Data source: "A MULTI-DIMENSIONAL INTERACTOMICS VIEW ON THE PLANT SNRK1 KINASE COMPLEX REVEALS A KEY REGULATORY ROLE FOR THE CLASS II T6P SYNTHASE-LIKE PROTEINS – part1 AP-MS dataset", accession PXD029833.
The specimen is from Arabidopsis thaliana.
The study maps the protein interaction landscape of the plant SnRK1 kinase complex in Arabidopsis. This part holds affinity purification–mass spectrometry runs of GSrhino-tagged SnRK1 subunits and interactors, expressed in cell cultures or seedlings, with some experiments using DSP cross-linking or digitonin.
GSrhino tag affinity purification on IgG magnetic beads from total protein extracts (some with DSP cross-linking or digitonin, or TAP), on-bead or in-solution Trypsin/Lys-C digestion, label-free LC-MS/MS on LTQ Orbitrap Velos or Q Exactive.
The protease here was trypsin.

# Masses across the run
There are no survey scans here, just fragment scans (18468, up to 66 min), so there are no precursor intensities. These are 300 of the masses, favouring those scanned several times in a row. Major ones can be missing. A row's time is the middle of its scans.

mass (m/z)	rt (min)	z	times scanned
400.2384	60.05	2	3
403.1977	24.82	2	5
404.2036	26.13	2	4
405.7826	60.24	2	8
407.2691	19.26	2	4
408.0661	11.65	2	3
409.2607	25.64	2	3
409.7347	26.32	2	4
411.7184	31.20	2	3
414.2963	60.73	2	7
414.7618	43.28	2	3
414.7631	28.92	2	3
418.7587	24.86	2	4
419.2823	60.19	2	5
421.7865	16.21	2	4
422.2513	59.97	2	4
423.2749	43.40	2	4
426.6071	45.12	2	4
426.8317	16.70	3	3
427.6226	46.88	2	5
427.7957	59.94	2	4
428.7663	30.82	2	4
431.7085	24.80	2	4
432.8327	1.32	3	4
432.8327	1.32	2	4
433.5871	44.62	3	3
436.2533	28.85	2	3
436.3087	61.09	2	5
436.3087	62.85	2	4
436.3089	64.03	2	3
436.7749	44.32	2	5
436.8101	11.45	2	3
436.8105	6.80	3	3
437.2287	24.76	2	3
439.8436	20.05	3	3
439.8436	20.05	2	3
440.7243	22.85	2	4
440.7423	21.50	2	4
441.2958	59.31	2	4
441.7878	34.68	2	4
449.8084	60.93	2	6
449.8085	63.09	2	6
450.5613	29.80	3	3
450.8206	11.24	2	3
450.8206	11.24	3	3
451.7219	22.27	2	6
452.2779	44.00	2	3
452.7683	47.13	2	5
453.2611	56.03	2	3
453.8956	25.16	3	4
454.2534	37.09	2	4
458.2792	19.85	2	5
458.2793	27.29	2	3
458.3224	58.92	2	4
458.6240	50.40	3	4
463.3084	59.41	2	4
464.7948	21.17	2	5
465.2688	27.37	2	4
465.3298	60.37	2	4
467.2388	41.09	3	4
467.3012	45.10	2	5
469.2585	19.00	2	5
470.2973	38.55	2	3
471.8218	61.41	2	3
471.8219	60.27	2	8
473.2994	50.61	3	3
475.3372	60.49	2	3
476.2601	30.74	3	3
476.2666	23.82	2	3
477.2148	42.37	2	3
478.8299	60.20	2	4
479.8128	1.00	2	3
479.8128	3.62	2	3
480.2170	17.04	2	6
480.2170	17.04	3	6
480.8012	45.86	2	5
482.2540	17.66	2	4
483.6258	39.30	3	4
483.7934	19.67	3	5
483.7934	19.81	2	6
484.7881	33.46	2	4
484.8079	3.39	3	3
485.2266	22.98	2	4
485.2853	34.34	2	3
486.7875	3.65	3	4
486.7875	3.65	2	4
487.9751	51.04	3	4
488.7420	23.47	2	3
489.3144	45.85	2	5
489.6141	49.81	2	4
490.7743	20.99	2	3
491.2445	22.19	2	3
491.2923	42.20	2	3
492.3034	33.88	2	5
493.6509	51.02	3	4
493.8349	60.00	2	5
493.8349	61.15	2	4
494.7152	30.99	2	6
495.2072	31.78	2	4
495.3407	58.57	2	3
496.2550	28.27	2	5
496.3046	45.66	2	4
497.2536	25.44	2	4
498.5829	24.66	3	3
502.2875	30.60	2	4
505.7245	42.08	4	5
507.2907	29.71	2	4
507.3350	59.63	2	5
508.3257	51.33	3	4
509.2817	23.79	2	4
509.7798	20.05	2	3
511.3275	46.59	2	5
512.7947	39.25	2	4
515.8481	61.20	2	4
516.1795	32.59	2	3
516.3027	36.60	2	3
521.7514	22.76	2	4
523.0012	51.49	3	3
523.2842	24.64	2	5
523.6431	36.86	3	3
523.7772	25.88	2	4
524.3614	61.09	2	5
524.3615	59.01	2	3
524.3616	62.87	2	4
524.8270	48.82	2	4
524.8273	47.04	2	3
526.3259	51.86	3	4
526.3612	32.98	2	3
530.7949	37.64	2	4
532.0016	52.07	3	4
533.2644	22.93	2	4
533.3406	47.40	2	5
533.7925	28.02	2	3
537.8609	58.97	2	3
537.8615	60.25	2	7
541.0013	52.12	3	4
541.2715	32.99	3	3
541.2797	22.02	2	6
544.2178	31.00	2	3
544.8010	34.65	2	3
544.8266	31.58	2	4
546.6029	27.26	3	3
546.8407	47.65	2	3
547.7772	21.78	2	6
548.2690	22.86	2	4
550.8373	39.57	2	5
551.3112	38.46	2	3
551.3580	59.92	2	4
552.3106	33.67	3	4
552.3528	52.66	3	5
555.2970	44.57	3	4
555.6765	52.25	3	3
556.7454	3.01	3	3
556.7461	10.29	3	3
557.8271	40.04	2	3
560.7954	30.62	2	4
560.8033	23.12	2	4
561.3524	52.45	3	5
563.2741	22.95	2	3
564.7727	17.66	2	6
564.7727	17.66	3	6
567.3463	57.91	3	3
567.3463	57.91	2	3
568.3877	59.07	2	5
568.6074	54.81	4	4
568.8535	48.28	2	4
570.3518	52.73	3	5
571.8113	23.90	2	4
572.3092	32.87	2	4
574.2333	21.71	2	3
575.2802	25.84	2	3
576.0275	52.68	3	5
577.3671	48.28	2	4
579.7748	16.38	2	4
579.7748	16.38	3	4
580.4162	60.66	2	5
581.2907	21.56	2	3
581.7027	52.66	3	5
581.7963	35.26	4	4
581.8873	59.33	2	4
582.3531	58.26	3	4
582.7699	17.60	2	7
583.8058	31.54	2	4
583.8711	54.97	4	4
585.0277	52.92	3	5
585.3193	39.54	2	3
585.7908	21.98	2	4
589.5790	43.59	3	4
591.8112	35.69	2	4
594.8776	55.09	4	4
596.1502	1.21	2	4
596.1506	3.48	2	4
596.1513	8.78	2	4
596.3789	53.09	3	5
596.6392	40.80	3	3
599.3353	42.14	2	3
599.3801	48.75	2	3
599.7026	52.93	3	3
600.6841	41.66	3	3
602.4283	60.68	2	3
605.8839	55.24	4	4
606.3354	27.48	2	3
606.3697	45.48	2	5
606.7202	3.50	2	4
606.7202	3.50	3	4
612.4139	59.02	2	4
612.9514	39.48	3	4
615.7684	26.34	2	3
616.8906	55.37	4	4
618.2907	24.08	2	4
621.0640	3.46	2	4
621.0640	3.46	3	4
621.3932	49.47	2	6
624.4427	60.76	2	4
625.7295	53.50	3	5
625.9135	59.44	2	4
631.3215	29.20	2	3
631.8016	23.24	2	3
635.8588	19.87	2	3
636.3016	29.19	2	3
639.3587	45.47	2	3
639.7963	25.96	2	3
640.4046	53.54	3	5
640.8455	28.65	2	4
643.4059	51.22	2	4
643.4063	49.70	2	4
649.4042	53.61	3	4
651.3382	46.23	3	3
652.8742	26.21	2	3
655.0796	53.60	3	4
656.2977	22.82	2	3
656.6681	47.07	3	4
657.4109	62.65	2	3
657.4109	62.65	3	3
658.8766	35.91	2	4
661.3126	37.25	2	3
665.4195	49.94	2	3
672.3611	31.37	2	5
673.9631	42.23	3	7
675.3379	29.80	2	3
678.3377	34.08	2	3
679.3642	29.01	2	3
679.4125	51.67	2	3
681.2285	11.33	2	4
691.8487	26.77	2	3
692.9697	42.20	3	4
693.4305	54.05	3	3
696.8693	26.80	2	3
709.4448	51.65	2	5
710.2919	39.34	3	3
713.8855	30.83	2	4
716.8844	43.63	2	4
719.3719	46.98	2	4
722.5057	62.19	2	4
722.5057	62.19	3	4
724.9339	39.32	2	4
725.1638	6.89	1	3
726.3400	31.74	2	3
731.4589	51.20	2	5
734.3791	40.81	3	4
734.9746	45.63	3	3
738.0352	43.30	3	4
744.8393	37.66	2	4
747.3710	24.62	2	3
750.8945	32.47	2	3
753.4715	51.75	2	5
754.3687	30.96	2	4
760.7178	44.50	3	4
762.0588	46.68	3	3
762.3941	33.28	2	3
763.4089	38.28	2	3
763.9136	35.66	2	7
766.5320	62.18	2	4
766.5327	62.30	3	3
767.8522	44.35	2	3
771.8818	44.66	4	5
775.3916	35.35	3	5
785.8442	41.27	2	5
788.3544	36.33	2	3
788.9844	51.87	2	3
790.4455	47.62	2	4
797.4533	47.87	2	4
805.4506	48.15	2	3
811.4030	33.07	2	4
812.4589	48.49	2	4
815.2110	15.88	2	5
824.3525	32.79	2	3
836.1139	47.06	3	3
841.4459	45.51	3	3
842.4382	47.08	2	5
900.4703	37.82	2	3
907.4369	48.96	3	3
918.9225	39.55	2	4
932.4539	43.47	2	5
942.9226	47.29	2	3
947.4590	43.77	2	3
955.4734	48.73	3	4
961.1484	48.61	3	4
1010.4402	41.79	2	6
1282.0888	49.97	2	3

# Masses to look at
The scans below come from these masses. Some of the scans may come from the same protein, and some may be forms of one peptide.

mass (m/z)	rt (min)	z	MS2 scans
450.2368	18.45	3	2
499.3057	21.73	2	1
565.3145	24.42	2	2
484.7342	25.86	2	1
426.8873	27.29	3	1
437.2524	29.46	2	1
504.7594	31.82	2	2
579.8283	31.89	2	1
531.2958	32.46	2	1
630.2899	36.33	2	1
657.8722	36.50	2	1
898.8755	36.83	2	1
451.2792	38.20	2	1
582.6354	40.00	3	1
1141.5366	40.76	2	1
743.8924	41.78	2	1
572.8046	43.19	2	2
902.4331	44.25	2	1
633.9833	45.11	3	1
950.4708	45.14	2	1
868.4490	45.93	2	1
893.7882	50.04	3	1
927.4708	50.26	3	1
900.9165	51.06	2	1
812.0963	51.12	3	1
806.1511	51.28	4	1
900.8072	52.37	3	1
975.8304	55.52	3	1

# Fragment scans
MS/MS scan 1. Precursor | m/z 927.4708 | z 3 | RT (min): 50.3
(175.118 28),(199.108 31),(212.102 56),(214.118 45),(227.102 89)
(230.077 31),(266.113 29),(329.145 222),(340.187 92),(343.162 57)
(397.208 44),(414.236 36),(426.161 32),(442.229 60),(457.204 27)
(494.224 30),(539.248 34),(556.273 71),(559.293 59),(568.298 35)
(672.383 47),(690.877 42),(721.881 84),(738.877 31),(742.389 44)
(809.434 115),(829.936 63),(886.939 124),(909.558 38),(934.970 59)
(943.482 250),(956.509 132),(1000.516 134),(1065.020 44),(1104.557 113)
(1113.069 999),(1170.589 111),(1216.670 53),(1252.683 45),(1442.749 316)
Peptide: VNDLNPEILDTNPELFFHLQQQR
ID confidence: 99%
Fragment assignments: y1+ (175.118), y4+ (559.293), y5+ (672.383), y6+ (809.434), y7+ (956.509), y9+ (1216.670), y11+ (1442.749), y11++ (721.881), y14++ (886.939), y15++ (943.482), y18++ (1113.069), b2+ (214.118), b3+ (329.145), b4+ (442.229), b5+ (556.273), y15-NH3++ (934.970), y18-NH3++ (1104.557), b5-NH3+ (539.248), a4+ (414.236), int(PE-CO) (199.108), int(NP) (212.102), int(PE) (227.102), int(ND) (230.077), int(PEI) (340.187), int(NDL) (343.162), int(NDLN) (457.204), int(PEILD) (568.298)

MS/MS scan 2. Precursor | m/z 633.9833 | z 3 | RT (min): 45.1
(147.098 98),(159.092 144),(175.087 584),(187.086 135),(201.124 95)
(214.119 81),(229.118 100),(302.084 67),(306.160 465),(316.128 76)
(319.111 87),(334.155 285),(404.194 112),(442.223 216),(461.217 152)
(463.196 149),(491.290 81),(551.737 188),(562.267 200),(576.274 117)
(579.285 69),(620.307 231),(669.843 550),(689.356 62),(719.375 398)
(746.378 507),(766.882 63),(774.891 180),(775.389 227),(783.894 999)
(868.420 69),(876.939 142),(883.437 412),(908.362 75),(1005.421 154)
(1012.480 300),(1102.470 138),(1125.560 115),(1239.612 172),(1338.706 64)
Peptide: FWEVVNLEHGIDQTGR
ID confidence: 99%
Fragment assignments: y5+ (576.274), y6+ (689.356), y7+ (746.378), y8+ (883.437), y8++ (442.223), y9+ (1012.480), y10+ (1125.560), y11+ (1239.612), y11++ (620.307), y12++ (669.843), y13++ (719.375), y14++ (783.894), y15++ (876.939), b2+ (334.155), b3+ (463.196), b4+ (562.267), y14-H2O++ (774.891), y15-NH3++ (868.420), a2+ (306.160), int(EV-CO) (201.124), int(VN) (214.119), int(EV) (229.118), int(WE) (316.128), W immonium (159.092), y14-H2O++ iso1 (775.389)

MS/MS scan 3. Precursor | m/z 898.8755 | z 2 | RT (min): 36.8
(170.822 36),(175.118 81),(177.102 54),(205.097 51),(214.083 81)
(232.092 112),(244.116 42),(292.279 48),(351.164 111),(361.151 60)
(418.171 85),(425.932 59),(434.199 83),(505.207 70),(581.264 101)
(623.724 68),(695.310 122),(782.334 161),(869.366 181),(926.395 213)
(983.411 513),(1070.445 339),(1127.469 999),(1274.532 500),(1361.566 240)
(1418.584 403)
Peptide: SSGFGSFGSGGSSGGFGSDR
ID confidence: 99%
Fragment assignments: y1+ (175.118), y4+ (434.199), y5+ (581.264), y7+ (695.310), y8+ (782.334), y9+ (869.366), y10+ (926.395), y11+ (983.411), y12+ (1070.445), y13+ (1127.469), y14+ (1274.532), y15+ (1361.566), y16+ (1418.584), b3+ (232.092), b3-H2O+ (214.083), b4-H2O+ (361.151), b5-H2O+ (418.171), b6-H2O+ (505.207), int(GF-CO) (177.102), int(GF) (205.097)

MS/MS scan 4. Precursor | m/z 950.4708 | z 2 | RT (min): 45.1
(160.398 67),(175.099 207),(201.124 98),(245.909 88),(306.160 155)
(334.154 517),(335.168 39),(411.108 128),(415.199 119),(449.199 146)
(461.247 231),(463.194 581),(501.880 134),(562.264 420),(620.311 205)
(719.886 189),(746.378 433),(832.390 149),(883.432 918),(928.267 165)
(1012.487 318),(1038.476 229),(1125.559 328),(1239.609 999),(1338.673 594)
The same neutral mass as scan 2, at another charge and at about the same time. Shared peaks include scan 2's b3+, b4+, y7+, y8+, y9+, y10+, y11+ and y11++.
Peptide: FWEVVNLEHGIDQTGR
ID confidence: 99%
Fragment assignments: y4+ (461.247), y7+ (746.378), y8+ (883.432), y9+ (1012.487), y10+ (1125.559), y11+ (1239.609), y11++ (620.311), y12+ (1338.673), b2+ (334.154), b3+ (463.194), b4+ (562.264), a2+ (306.160), int(WEV) (415.199)

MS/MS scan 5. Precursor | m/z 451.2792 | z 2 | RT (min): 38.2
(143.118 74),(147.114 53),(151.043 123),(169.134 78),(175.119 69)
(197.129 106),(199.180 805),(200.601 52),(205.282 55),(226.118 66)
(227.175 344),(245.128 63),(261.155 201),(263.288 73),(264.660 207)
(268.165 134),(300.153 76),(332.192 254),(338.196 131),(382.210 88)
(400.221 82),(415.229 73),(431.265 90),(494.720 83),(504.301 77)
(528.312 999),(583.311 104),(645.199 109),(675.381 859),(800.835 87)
Peptide: LLFPVANK
ID confidence: 99%
Fragment assignments: y1+ (147.114), y2+ (261.155), y3+ (332.192), y4+ (431.265), y5+ (528.312), y5++ (264.660), y6+ (675.381), y6++ (338.196), b2+ (227.175), a2+ (199.180), int(PV-CO) (169.134), int(PV) (197.129), int(FP) (245.128), int(PVA) (268.165), int(PVAN) (382.210)

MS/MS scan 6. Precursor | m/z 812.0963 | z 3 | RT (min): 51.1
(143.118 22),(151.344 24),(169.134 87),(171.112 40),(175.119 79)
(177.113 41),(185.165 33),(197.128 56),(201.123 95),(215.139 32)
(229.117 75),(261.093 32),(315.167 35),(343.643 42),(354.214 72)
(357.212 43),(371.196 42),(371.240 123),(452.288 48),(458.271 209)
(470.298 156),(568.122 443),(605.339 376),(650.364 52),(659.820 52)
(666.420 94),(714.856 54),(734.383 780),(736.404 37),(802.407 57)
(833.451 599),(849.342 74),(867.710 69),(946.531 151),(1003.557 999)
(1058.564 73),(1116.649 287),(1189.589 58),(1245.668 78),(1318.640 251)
Peptide: DLKLPVN[Deamidated]GYGMEIGLVEFSPVR
ID confidence: 95%
Fragment assignments: y1+ (175.119), y3+ (371.240), y4+ (458.271), y5+ (605.339), y6+ (734.383), y7+ (833.451), y8+ (946.531), y9+ (1003.557), y10+ (1116.649), y11+ (1245.668), b2+ (229.117), b3+ (357.212), b4+ (470.298), b6+ (666.420), b10+ (1058.564), b11+ (1189.589), b12+ (1318.640), b12++ (659.820), y3-NH3+ (354.214), b4-H2O+ (452.288), a2+ (201.123), int(IG-CO) (143.118), int(PV-CO) (169.134), int(IG) (171.112), int(PV) (197.128)

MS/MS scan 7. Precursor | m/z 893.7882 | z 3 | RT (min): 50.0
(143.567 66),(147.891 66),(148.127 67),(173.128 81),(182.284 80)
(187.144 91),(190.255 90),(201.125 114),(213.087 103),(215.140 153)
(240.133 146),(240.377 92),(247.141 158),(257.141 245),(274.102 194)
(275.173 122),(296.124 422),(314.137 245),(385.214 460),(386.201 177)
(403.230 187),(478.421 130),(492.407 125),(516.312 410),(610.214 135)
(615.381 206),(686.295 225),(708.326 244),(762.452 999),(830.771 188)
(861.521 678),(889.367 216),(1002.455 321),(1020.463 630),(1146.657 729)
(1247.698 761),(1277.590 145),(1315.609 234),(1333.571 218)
Peptide: ITFSGQADEAPDTVTGDIVFVIQQK
ID confidence: 90%
Fragment assignments: y2+ (275.173), y3+ (403.230), y4+ (516.312), y5+ (615.381), y6+ (762.452), y7+ (861.521), y10+ (1146.657), y11+ (1247.698), b2+ (215.140), b10+ (1020.463), b13+ (1333.571), y3-NH3+ (386.201), b10-H2O+ (1002.455), a2+ (187.144), int(TV-CO) (173.128), int(TV) (201.125), int(PD) (213.087), int(TGD) (274.102), int(PDT-H2O) (296.124), int(PDT) (314.137)

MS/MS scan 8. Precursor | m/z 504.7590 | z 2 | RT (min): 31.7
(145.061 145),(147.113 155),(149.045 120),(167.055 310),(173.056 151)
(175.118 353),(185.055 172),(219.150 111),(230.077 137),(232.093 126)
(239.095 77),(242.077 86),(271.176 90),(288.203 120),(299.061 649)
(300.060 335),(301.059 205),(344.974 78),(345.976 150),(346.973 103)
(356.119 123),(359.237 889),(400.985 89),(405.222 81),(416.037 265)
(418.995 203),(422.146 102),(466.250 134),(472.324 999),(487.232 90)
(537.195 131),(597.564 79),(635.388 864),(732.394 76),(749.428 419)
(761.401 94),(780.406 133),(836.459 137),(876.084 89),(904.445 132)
Peptide: DGSNYIALR
ID confidence: 99%
Fragment assignments: y1+ (175.118), y2+ (288.203), y3+ (359.237), y4+ (472.324), y5+ (635.388), y6+ (749.428), y7+ (836.459), b2+ (173.056), b5+ (537.195), y2-NH3+ (271.176), y6-NH3+ (732.394), b3-H2O+ (242.077), b4-H2O+ (356.119), a2+ (145.061), a3+ (232.093)

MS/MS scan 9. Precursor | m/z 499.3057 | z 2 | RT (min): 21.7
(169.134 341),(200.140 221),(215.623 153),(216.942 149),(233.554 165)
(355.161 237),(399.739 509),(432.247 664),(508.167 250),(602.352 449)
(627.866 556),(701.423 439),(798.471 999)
Peptide: AKPVGLPTSK
ID confidence: 90%
Fragment assignments: y4+ (432.247), y6+ (602.352), y7+ (701.423), y8+ (798.471), y8++ (399.739), b2+ (200.140)

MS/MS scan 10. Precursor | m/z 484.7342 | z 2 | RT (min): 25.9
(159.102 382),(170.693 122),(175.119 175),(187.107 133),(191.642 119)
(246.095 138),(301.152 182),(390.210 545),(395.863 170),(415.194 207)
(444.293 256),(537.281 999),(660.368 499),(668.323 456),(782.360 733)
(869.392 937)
Peptide: VSNMFGGTR
ID confidence: 99%
Fragment assignments: y1+ (175.119), y4+ (390.210), y5+ (537.281), y6+ (668.323), y7+ (782.360), y8+ (869.392), b2+ (187.107), b3+ (301.152)

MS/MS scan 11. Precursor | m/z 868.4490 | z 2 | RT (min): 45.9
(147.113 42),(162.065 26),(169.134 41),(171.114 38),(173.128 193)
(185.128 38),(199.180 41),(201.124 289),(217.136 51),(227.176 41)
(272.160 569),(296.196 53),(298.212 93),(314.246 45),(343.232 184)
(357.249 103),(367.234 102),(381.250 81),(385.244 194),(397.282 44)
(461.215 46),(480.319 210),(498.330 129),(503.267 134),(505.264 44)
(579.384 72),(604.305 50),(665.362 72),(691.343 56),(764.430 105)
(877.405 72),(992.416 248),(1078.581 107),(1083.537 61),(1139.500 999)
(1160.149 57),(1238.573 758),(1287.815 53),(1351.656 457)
Peptide: TVALLVFDDASTC[Carbamidomethyl]PVK
ID confidence: 99%
Fragment assignments: y1+ (147.113), y3+ (343.232), y4+ (503.267), y5+ (604.305), y6+ (691.343), y8+ (877.405), y10+ (1139.500), y11+ (1238.573), y12+ (1351.656), b2+ (201.124), b3+ (272.160), b4+ (385.244), b5+ (498.330), b4-H2O+ (367.234), b5-H2O+ (480.319), b6-H2O+ (579.384), a2+ (173.128), a4+ (357.249), int(VA) (171.114), int(AL) (185.128), int(LL-CO) (199.180), int(LL) (227.176), int(ALL) (298.212), int(VALL) (397.282)

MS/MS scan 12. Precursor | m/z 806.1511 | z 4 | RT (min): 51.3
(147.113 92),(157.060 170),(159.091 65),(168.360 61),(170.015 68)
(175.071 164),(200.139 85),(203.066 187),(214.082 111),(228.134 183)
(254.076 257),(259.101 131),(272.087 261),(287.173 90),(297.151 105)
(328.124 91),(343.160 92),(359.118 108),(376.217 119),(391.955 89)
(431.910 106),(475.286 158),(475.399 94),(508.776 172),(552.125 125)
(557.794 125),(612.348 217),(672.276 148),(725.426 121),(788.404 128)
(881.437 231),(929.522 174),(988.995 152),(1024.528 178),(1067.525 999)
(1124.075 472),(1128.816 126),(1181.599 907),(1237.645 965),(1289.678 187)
Peptide: DSSSGGGSIINISATLHYTASWYQIHVSAAK
ID confidence: 90%
Fragment assignments: y1+ (147.113), y4+ (376.217), y5+ (475.286), y6+ (612.348), y7+ (725.426), y9++ (508.776), y11+ (1289.678), y15++ (881.437), y19++ (1067.525), y20++ (1124.075), y22++ (1237.645), b2+ (203.066), y2-H2O+ (200.139), b3-H2O+ (272.087), b4-H2O+ (359.118), a2+ (175.071), int(IN) (228.134), int(SGGG) (259.101), W immonium (159.091)

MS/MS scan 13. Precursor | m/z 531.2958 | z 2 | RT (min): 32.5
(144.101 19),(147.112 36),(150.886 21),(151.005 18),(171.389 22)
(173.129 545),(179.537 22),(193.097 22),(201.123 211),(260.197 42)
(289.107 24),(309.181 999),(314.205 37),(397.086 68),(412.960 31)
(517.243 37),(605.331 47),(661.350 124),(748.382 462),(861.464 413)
Peptide: SILSQGSELK
ID confidence: 99%
Fragment assignments: y1+ (147.112), y2+ (260.197), y6+ (661.350), y7+ (748.382), y8+ (861.464), b2+ (201.123), b3+ (314.205), a2+ (173.129)

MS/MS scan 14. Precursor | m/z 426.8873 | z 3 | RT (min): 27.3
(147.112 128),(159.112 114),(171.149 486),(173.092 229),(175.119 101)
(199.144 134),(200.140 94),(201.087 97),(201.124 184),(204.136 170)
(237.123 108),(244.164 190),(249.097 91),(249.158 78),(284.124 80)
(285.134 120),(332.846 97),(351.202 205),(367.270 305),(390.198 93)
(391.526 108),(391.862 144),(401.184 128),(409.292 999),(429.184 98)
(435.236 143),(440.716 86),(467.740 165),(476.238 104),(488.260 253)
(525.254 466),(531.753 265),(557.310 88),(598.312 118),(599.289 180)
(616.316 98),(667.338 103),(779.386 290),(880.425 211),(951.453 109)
Peptide: VVEATYQHFGK
ID confidence: 99%
Fragment assignments: y1+ (147.112), y2+ (204.136), y3+ (351.202), y4+ (488.260), y5+ (616.316), y6+ (779.386), y6++ (390.198), y7+ (880.425), y7++ (440.716), y8+ (951.453), y8++ (476.238), b2+ (199.144), y5-NH3+ (599.289), y9-H2O++ (531.753), a2+ (171.149), int(YQH) (429.184)

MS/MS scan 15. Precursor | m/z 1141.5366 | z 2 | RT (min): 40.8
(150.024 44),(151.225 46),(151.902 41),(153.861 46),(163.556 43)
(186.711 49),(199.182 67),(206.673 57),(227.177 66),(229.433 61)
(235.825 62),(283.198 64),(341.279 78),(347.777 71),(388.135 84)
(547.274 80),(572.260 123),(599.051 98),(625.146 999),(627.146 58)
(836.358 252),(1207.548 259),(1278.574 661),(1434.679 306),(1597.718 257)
Peptide: LIEEEAYGVASNAVSSDDDGIK
ID confidence: 90%
Fragment assignments: y5+ (547.274), y8+ (836.358), y12+ (1207.548), y13+ (1278.574), y15+ (1434.679), y16+ (1597.718), b2+ (227.177), a2+ (199.182), int(EEE) (388.135)

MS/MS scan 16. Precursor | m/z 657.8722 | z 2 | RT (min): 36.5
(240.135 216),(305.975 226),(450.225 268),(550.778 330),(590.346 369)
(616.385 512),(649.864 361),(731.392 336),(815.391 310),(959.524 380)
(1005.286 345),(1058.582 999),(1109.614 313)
Peptide: KQVLDDAVSALR
ID confidence: 90%
Fragment assignments: y6+ (616.385), y7+ (731.392), y9+ (959.524), y10+ (1058.582), b2-NH3+ (240.135)

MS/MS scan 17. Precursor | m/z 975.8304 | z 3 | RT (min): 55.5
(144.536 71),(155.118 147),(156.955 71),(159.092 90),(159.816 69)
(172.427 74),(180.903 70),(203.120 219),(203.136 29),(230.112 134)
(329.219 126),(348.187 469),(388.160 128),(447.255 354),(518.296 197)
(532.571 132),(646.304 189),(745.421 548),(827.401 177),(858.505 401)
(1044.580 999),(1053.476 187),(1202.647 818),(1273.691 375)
Peptide: VMQQIDEDHTLTQLASAWLNLAVGGSK
ID confidence: 90%
Fragment assignments: y4+ (348.187), y5+ (447.255), y6+ (518.296), y8+ (745.421), y9+ (858.505), y10+ (1044.580), y12+ (1202.647), y13+ (1273.691), a2+ (203.120), int(TQ) (230.112), W immonium (159.092)

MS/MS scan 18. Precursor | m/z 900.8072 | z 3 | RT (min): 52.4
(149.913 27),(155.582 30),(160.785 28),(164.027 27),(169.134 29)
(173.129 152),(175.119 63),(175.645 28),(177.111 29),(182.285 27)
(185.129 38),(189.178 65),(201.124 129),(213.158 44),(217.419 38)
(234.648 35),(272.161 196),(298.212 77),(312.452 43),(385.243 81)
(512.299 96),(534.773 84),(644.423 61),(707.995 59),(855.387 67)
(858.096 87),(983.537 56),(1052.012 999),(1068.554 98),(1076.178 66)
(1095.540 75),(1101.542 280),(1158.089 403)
Peptide: TVALLVFDDASTC[Carbamidomethyl]PVKELLDLSHR picked at isotope +1
ID confidence: 90%
Fragment assignments: y1+ (175.119), y4+ (512.299), y18++ (1052.012), y19++ (1101.542), y20++ (1158.089), b2+ (201.124), b3+ (272.161), b4+ (385.243), a2+ (173.129), int(AL) (185.129), int(ALL) (298.212)

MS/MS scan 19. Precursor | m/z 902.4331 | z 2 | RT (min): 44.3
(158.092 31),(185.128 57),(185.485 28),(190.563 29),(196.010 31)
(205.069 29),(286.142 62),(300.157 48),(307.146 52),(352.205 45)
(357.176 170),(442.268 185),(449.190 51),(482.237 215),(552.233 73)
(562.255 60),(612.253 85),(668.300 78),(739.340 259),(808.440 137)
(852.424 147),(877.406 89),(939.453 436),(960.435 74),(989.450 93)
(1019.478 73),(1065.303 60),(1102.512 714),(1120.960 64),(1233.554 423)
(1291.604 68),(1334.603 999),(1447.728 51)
Peptide: LADGITMYSIAADSYGR
ID confidence: 99%
Fragment assignments: y4+ (482.237), y6+ (668.300), y7+ (739.340), y8+ (852.424), y9+ (939.453), y10+ (1102.512), y11+ (1233.554), y12+ (1334.603), b2+ (185.128), b3+ (300.157), b4+ (357.176), y1-NH3+ (158.092), int(DGI) (286.142)

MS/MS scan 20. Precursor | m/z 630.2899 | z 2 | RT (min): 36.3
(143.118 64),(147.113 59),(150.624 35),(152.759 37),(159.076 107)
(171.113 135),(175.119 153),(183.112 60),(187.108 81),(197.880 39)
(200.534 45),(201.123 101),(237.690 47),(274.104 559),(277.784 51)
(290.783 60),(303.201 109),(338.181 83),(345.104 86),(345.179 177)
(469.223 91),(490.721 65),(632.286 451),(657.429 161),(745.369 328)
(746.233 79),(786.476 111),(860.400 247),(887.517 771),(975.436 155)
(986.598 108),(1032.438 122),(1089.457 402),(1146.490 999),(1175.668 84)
Peptide: LGGGDDIYMYR
ID confidence: 99%
Fragment assignments: y1+ (175.119), y2+ (338.181), y3+ (469.223), y4+ (632.286), y5+ (745.369), y6+ (860.400), y7+ (975.436), y8+ (1032.438), y9+ (1089.457), y10+ (1146.490), b2+ (171.113), a2+ (143.118), int(GGDD) (345.104)

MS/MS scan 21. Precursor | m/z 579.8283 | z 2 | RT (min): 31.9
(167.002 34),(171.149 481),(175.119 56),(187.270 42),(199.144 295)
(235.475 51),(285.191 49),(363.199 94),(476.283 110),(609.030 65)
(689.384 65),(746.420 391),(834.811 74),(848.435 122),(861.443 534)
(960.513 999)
Peptide: VVVDGNVITSR
ID confidence: 99%
Fragment assignments: y1+ (175.119), y3+ (363.199), y4+ (476.283), y7+ (746.420), y8+ (861.443), y9+ (960.513), b2+ (199.144), a2+ (171.149)

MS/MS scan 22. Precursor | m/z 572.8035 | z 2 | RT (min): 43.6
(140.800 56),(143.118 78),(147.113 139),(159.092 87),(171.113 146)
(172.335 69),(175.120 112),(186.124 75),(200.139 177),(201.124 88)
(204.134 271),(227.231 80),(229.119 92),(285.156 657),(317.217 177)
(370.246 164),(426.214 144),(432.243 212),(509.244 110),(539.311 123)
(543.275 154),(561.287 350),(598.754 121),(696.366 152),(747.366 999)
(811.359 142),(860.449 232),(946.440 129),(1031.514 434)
Peptide: LGNLWEDLGK
ID confidence: 99%
Fragment assignments: y1+ (147.113), y2+ (204.134), y3+ (317.217), y4+ (432.243), y5+ (561.287), y6+ (747.366), y7+ (860.449), y9+ (1031.514), b2+ (171.113), b3+ (285.156), y2-H2O+ (186.124), y5-H2O+ (543.275), b7-NH3+ (811.359), a2+ (143.118), int(DL-CO) (201.124), int(DL) (229.119), W immonium (159.092)

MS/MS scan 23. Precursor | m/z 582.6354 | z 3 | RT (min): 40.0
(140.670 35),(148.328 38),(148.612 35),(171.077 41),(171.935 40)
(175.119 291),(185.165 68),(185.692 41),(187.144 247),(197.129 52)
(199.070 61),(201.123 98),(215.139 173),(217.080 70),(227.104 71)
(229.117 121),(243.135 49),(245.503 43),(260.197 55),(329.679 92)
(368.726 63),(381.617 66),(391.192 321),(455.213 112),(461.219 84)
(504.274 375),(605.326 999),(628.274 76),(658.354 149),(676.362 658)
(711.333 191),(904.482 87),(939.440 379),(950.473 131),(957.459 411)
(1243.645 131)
Peptide: ESGTKPEIDLATITDR
ID confidence: 99%
Fragment assignments: y1+ (175.119), y3+ (391.192), y4+ (504.274), y5+ (605.326), y6+ (676.362), y8+ (904.482), y11+ (1243.645), b2+ (217.080), b9+ (957.459), y6-H2O+ (658.354), y6-H2O++ (329.679), b2-H2O+ (199.070), b7-H2O+ (711.333), b9-H2O+ (939.440), int(TI-CO) (187.144), int(TI-H2O) (197.129), int(ID-CO) (201.123), int(TI) (215.139), int(PE) (227.104), int(ID) (229.117), int(EI) (243.135), int(PEID) (455.213)

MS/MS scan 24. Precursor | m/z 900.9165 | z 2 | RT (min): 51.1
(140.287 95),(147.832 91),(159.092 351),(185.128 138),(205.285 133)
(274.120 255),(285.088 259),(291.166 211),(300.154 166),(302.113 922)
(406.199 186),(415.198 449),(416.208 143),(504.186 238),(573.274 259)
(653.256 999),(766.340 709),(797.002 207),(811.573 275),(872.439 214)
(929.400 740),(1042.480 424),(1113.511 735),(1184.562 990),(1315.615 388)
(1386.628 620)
Peptide: WDIAMAALYLSC[Carbamidomethyl]DSGK
ID confidence: 99%
Fragment assignments: y3+ (291.166), y4+ (406.199), y6+ (653.256), y7+ (766.340), y8+ (929.400), y9+ (1042.480), y10+ (1113.511), y11+ (1184.562), y12+ (1315.615), y13+ (1386.628), b2+ (302.113), b3+ (415.198), b8+ (872.439), a2+ (274.120), int(IA) (185.128), int(DIA) (300.154), W immonium (159.092)

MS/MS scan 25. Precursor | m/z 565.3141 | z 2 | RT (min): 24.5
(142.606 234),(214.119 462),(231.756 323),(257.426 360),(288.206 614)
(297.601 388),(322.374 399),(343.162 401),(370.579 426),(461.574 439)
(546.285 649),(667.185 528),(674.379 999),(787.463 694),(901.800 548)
Peptide: VNELKEEIR
ID confidence: 99%
Fragment assignments: y2+ (288.206), y4+ (546.285), y5+ (674.379), y6+ (787.463), b2+ (214.119), b3+ (343.162)

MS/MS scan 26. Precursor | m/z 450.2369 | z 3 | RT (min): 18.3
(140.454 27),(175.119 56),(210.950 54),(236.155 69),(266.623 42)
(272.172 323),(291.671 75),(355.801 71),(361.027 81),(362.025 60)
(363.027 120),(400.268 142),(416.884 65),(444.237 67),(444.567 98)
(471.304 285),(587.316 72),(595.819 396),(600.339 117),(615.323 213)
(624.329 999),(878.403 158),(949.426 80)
Peptide: TGFREGTEAKPR
ID confidence: 99%
Fragment assignments: y1+ (175.119), y2+ (272.172), y3+ (400.268), y4+ (471.304), y4++ (236.155), y8++ (444.237), y10++ (595.819), y11++ (624.329), b8+ (878.403), y5-H2O++ (291.671), y11-H2O++ (615.323)

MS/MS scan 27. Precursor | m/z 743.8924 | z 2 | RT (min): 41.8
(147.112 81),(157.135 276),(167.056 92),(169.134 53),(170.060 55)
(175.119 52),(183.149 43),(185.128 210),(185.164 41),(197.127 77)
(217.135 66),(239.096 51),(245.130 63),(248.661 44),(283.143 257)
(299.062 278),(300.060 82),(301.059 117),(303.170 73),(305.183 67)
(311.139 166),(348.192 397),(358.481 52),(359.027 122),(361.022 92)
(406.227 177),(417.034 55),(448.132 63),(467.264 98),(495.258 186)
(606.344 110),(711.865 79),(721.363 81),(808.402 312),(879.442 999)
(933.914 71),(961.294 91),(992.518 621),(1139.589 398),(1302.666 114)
Peptide: AIYFIASDSITSAK
ID confidence: 99%
Fragment assignments: y1+ (147.112), y3+ (305.183), y4+ (406.227), y6+ (606.344), y7+ (721.363), y8+ (808.402), y9+ (879.442), y10+ (992.518), y11+ (1139.589), y12+ (1302.666), b2+ (185.128), b3+ (348.192), b4+ (495.258), a2+ (157.135), a4+ (467.264), int(YF-CO) (283.143), int(YF) (311.139)

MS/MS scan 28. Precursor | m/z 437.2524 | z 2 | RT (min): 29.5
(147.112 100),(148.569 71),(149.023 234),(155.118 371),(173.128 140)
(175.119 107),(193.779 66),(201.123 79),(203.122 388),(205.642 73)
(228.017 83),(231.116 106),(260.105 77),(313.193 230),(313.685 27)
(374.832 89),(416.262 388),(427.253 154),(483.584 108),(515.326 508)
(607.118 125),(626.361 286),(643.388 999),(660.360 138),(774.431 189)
Peptide: VMQVALGR
ID confidence: 99%
Fragment assignments: y1+ (175.119), y4+ (416.262), y5+ (515.326), y6+ (643.388), y7+ (774.431), b2+ (231.116), y6-NH3+ (626.361), y6-NH3++ (313.685), a2+ (203.122), int(MQ) (260.105)

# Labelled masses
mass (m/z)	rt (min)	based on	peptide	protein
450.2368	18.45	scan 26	TGFREGTEAKPR	RPL37B (or a close relative)
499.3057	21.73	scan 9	AKPVGLPTSK	At3g12800
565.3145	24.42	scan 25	VNELKEEIR	Coiled-coil domain-containing protein 86 (Q9SIC8)
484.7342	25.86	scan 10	VSNMFGGTR	WLIM1
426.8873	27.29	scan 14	VVEATYQHFGK	a variant or close relative of At3g12800
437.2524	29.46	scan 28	VMQVALGR	RDP1
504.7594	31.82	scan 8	DGSNYIALR	CPN20
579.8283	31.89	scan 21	VVVDGNVITSR	DJ1A
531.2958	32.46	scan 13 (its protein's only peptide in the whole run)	SILSQGSELK	NUP205 (rests on one peptide)
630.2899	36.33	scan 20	LGGGDDIYMYR	FLZ11
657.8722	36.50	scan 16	KQVLDDAVSALR	At3g12800
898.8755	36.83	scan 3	SSGFGSFGSGGSSGGFGSDR	RH9
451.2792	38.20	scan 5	LLFPVANK	FLZ11
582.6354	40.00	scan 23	ESGTKPEIDLATITDR	GID8
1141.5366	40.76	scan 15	LIEEEAYGVASNAVSSDDDGIK	WPP2
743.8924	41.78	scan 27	AIYFIASDSITSAK	HSP90-6
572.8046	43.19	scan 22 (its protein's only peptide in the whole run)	LGNLWEDLGK	PDIL5-1 (rests on one peptide)
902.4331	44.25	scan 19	LADGITMYSIAADSYGR	RH9
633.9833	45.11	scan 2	FWEVVNLEHGIDQTGR	TUBB7
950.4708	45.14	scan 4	FWEVVNLEHGIDQTGR	TUBB7
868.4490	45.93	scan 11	TVALLVFDDASTC[Carbamidomethyl]PVK	GID8
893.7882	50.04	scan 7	ITFSGQADEAPDTVTGDIVFVIQQK	ATJ2
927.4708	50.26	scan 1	VNDLNPEILDTNPELFFHLQQQR	GID8
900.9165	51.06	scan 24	WDIAMAALYLSC[Carbamidomethyl]DSGK	At3g12800
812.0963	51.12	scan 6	DLKLPVN[Deamidated]GYGMEIGLVEFSPVR	RNA ligase/cyclic nucleotide phosphodiesterase family protein (A0A654G6I9)
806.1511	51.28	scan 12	DSSSGGGSIINISATLHYTASWYQIHVSAAK	At3g12800
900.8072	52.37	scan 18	TVALLVFDDASTC[Carbamidomethyl]PVKELLDLSHR picked at isotope +1	GID8
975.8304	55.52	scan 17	VMQQIDEDHTLTQLASAWLNLAVGGSK	At1g30630 (or a close relative)

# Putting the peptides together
- Scans 1, 11, 18 and 23: 4 peptides of Protein GID8 homolog (GID8, Q84WK5). These scans cover residues 67-82, 101-123 and 161-184 of its 243 residues.
- Scans 3 and 19: 2 peptides of DEAD-box ATP-dependent RNA helicase 9, mitochondrial (RH9, Q9LUW6). These scans cover residues 331-347 and 569-588 of its 610 residues.
- Scans 5 and 20: 2 peptides of FCS-Like Zinc finger 11 (FLZ11, Q9SL94). These scans cover residues 140-147 and 278-288 of its 324 residues.
- Scans 9, 12, 14, 16 and 24: 5 peptides of Peroxisomal 2,4-dienoyl-CoA reductase [(3E)-enoyl-CoA-producing] (At3g12800, Q9LTV6) or of its close relatives.